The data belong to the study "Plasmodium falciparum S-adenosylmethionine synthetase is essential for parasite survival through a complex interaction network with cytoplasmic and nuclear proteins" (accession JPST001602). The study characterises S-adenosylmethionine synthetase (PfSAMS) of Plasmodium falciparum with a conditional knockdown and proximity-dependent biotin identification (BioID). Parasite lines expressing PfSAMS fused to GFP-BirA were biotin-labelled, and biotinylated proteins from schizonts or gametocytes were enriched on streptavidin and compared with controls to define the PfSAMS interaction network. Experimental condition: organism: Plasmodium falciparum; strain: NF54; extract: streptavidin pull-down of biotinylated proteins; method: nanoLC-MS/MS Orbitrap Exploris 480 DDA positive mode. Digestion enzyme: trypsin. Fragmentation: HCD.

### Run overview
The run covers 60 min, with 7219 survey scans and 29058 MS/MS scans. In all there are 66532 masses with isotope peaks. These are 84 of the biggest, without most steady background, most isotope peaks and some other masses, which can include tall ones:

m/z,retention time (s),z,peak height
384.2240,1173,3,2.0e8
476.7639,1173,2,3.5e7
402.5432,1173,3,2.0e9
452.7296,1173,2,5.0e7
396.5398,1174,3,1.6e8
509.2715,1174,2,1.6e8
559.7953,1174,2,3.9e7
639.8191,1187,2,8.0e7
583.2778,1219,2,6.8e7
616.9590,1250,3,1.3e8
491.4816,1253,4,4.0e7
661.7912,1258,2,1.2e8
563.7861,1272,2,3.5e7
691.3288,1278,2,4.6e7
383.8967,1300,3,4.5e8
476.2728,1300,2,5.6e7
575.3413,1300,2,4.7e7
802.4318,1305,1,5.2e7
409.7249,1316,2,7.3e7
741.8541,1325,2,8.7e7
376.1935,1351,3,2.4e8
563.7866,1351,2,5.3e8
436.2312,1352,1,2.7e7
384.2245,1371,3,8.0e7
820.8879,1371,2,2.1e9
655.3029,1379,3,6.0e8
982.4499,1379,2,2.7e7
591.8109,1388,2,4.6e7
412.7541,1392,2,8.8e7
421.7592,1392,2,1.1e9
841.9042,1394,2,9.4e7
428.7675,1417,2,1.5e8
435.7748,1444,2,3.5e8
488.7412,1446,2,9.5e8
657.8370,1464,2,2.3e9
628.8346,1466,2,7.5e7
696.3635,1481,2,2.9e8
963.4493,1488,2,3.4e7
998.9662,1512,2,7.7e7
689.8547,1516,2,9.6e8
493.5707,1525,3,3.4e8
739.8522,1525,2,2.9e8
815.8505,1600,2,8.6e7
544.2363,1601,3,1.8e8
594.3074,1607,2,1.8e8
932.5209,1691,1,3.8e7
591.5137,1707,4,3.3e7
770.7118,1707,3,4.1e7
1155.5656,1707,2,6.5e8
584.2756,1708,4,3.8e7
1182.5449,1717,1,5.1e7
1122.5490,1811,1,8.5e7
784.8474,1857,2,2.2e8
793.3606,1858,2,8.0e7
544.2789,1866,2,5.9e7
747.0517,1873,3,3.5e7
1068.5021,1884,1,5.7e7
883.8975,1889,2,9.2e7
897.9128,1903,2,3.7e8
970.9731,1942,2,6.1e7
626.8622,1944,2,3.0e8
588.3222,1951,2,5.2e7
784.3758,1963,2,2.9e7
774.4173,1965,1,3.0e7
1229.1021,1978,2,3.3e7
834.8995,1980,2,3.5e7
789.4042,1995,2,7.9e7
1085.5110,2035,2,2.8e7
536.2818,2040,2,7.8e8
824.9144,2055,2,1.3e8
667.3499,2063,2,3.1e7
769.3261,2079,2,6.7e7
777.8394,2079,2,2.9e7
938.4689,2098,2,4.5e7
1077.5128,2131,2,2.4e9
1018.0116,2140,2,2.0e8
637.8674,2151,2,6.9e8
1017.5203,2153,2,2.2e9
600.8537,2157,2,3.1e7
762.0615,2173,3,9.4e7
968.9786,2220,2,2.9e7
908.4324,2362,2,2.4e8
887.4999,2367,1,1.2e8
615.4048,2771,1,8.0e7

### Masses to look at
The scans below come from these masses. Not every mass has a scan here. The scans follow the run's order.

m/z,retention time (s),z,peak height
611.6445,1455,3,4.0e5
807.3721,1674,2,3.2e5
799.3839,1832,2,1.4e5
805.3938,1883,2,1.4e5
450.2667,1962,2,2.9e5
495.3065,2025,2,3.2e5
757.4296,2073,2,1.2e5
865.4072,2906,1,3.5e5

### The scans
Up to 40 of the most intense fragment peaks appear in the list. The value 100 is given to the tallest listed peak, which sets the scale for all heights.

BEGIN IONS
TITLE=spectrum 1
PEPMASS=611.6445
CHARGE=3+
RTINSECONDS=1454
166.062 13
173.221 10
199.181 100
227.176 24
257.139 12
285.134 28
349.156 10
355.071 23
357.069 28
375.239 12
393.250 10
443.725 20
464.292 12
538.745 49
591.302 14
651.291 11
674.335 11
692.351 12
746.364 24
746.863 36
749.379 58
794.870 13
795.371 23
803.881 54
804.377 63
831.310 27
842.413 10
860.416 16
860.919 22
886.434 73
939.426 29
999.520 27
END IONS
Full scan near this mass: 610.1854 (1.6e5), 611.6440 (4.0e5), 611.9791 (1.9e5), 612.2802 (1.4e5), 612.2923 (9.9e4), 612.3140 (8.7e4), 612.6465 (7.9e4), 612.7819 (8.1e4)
What it could be:
1. LLDSGGQYLHGTTDVTR | very high
Fragment annotation: 199.18 (a2), 886.43 (y8), 804.38 (y15^2 iso1), 749.38 (y7), 803.88 (y15^2), 746.86 (y14^2 iso1), 999.52 (y9), 746.36 (y14^2), 227.18 (b2), 795.37 (y15-NH3^2), 860.92 (y16^2 iso1), 443.73 (y8^2), 860.42 (y16^2), 591.30 (y5), 794.87 (y15-H2O^2), 692.35 (y6), 375.24 (y3), 674.34 (y12^2)

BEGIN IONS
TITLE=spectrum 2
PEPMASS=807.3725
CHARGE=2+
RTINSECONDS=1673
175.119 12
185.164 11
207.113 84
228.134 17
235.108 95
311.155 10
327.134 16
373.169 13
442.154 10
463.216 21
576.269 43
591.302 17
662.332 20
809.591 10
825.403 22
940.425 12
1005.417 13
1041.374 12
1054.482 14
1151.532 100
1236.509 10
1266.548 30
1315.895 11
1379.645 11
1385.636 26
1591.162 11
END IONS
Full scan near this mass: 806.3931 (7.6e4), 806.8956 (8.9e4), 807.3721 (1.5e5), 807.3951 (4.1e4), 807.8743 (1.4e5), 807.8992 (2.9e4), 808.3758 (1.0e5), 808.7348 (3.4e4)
What it could be:
1. YALDPNDYASIEDK | very high
Fragment annotation: 1151.53 (y10), 235.11 (b2), 207.11 (a2), 576.27 (y10^2), 1266.55 (y11), 825.40 (y7), 463.22 (b4), 662.33 (y6), 591.30 (y5), 327.13 (internal-DPN), 1054.48 (y9), 373.17 (y3-H2O), 1005.42 (b9-H2O), 940.43 (y8), 1379.65 (y12)

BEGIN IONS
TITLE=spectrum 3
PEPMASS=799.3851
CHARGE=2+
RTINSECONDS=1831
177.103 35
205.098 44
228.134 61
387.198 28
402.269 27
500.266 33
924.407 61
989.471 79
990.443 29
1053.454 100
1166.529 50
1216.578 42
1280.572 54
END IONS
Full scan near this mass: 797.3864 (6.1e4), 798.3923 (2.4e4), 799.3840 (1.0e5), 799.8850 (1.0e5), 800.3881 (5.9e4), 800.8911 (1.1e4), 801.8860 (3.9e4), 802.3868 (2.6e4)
What it could be:
1. GFINIETDESGLM[+15.9949]R | high
Fragment annotation: 1053.45 (y9), 924.41 (y8), 228.13 (internal-IN), 1280.57 (y11), 1166.53 (y10), 205.10 (b2), 1216.58 (y11-CH4SO), 177.10 (a2)

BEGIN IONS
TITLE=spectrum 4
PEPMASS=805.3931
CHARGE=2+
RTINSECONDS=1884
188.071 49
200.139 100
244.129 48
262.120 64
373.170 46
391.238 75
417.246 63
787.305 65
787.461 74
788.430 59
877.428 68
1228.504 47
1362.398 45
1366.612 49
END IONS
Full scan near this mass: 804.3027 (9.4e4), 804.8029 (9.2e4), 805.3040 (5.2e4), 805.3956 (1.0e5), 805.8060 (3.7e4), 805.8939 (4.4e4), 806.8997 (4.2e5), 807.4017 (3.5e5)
What it could be:
1. DKENFVIEEDPFK | high
Fragment annotation: 391.24 (y3), 877.43 (y7), 244.13 (b2), 373.17 (b3)

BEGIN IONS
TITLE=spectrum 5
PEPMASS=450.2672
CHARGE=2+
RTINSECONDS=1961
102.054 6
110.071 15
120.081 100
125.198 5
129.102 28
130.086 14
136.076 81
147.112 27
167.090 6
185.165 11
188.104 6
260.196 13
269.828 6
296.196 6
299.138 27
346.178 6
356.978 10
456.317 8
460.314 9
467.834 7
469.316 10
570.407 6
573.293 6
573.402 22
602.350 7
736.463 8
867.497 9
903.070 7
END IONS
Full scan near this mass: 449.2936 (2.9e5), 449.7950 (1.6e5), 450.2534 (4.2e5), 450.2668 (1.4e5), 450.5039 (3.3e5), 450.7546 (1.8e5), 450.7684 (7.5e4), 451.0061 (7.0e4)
What it could be:
1. YYLSLLK | high
Fragment annotation: 136.08 (imm(Y)), 129.10 (y1-H2O), 299.14 (a2), 147.11 (y1), 573.40 (y5), 130.09 (y1-NH3), 260.20 (y2), 460.31 (y4), 736.46 (y6)

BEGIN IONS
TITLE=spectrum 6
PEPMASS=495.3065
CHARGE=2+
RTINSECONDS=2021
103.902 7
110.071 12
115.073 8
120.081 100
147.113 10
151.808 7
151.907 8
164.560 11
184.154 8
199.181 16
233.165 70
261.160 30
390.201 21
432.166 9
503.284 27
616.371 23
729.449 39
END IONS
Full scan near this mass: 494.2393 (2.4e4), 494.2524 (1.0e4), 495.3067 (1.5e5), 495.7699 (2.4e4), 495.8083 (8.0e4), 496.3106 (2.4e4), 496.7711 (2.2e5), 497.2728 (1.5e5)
What it could be:
1. FLIIINEK | very high
Fragment annotation: 120.08 (imm(F)), 233.17 (a2), 729.45 (y6), 261.16 (b2), 503.28 (y4), 616.37 (y5), 390.20 (y3), 147.11 (y1)

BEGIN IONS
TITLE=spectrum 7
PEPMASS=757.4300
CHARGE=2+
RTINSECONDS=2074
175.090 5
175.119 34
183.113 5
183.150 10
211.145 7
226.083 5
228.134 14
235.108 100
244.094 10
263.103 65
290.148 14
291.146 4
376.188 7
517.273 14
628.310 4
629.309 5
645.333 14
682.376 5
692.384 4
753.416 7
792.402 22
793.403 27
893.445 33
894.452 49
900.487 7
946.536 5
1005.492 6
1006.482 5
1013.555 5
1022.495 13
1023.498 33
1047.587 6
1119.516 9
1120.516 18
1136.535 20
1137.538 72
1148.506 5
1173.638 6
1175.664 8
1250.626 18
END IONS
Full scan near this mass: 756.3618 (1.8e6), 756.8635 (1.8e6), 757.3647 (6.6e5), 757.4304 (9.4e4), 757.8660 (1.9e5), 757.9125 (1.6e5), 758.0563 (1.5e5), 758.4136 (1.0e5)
What it could be:
1. PLQQTGQLFGGLVR | high
Fragment annotation: 175.12 (y1), 183.15 (a2), 1175.66 (y11), 211.15 (b2), 1047.59 (y10), 1013.56 (b9), 946.54 (y9)

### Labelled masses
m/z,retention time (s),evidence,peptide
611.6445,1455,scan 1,LLDSGGQYLHGTTDVTR
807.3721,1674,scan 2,YALDPNDYASIEDK
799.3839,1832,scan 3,GFINIETDESGLM[+15.9949]R
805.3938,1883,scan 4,DKENFVIEEDPFK
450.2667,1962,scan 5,YYLSLLK
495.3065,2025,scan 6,FLIIINEK
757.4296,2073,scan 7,PLQQTGQLFGGLVR
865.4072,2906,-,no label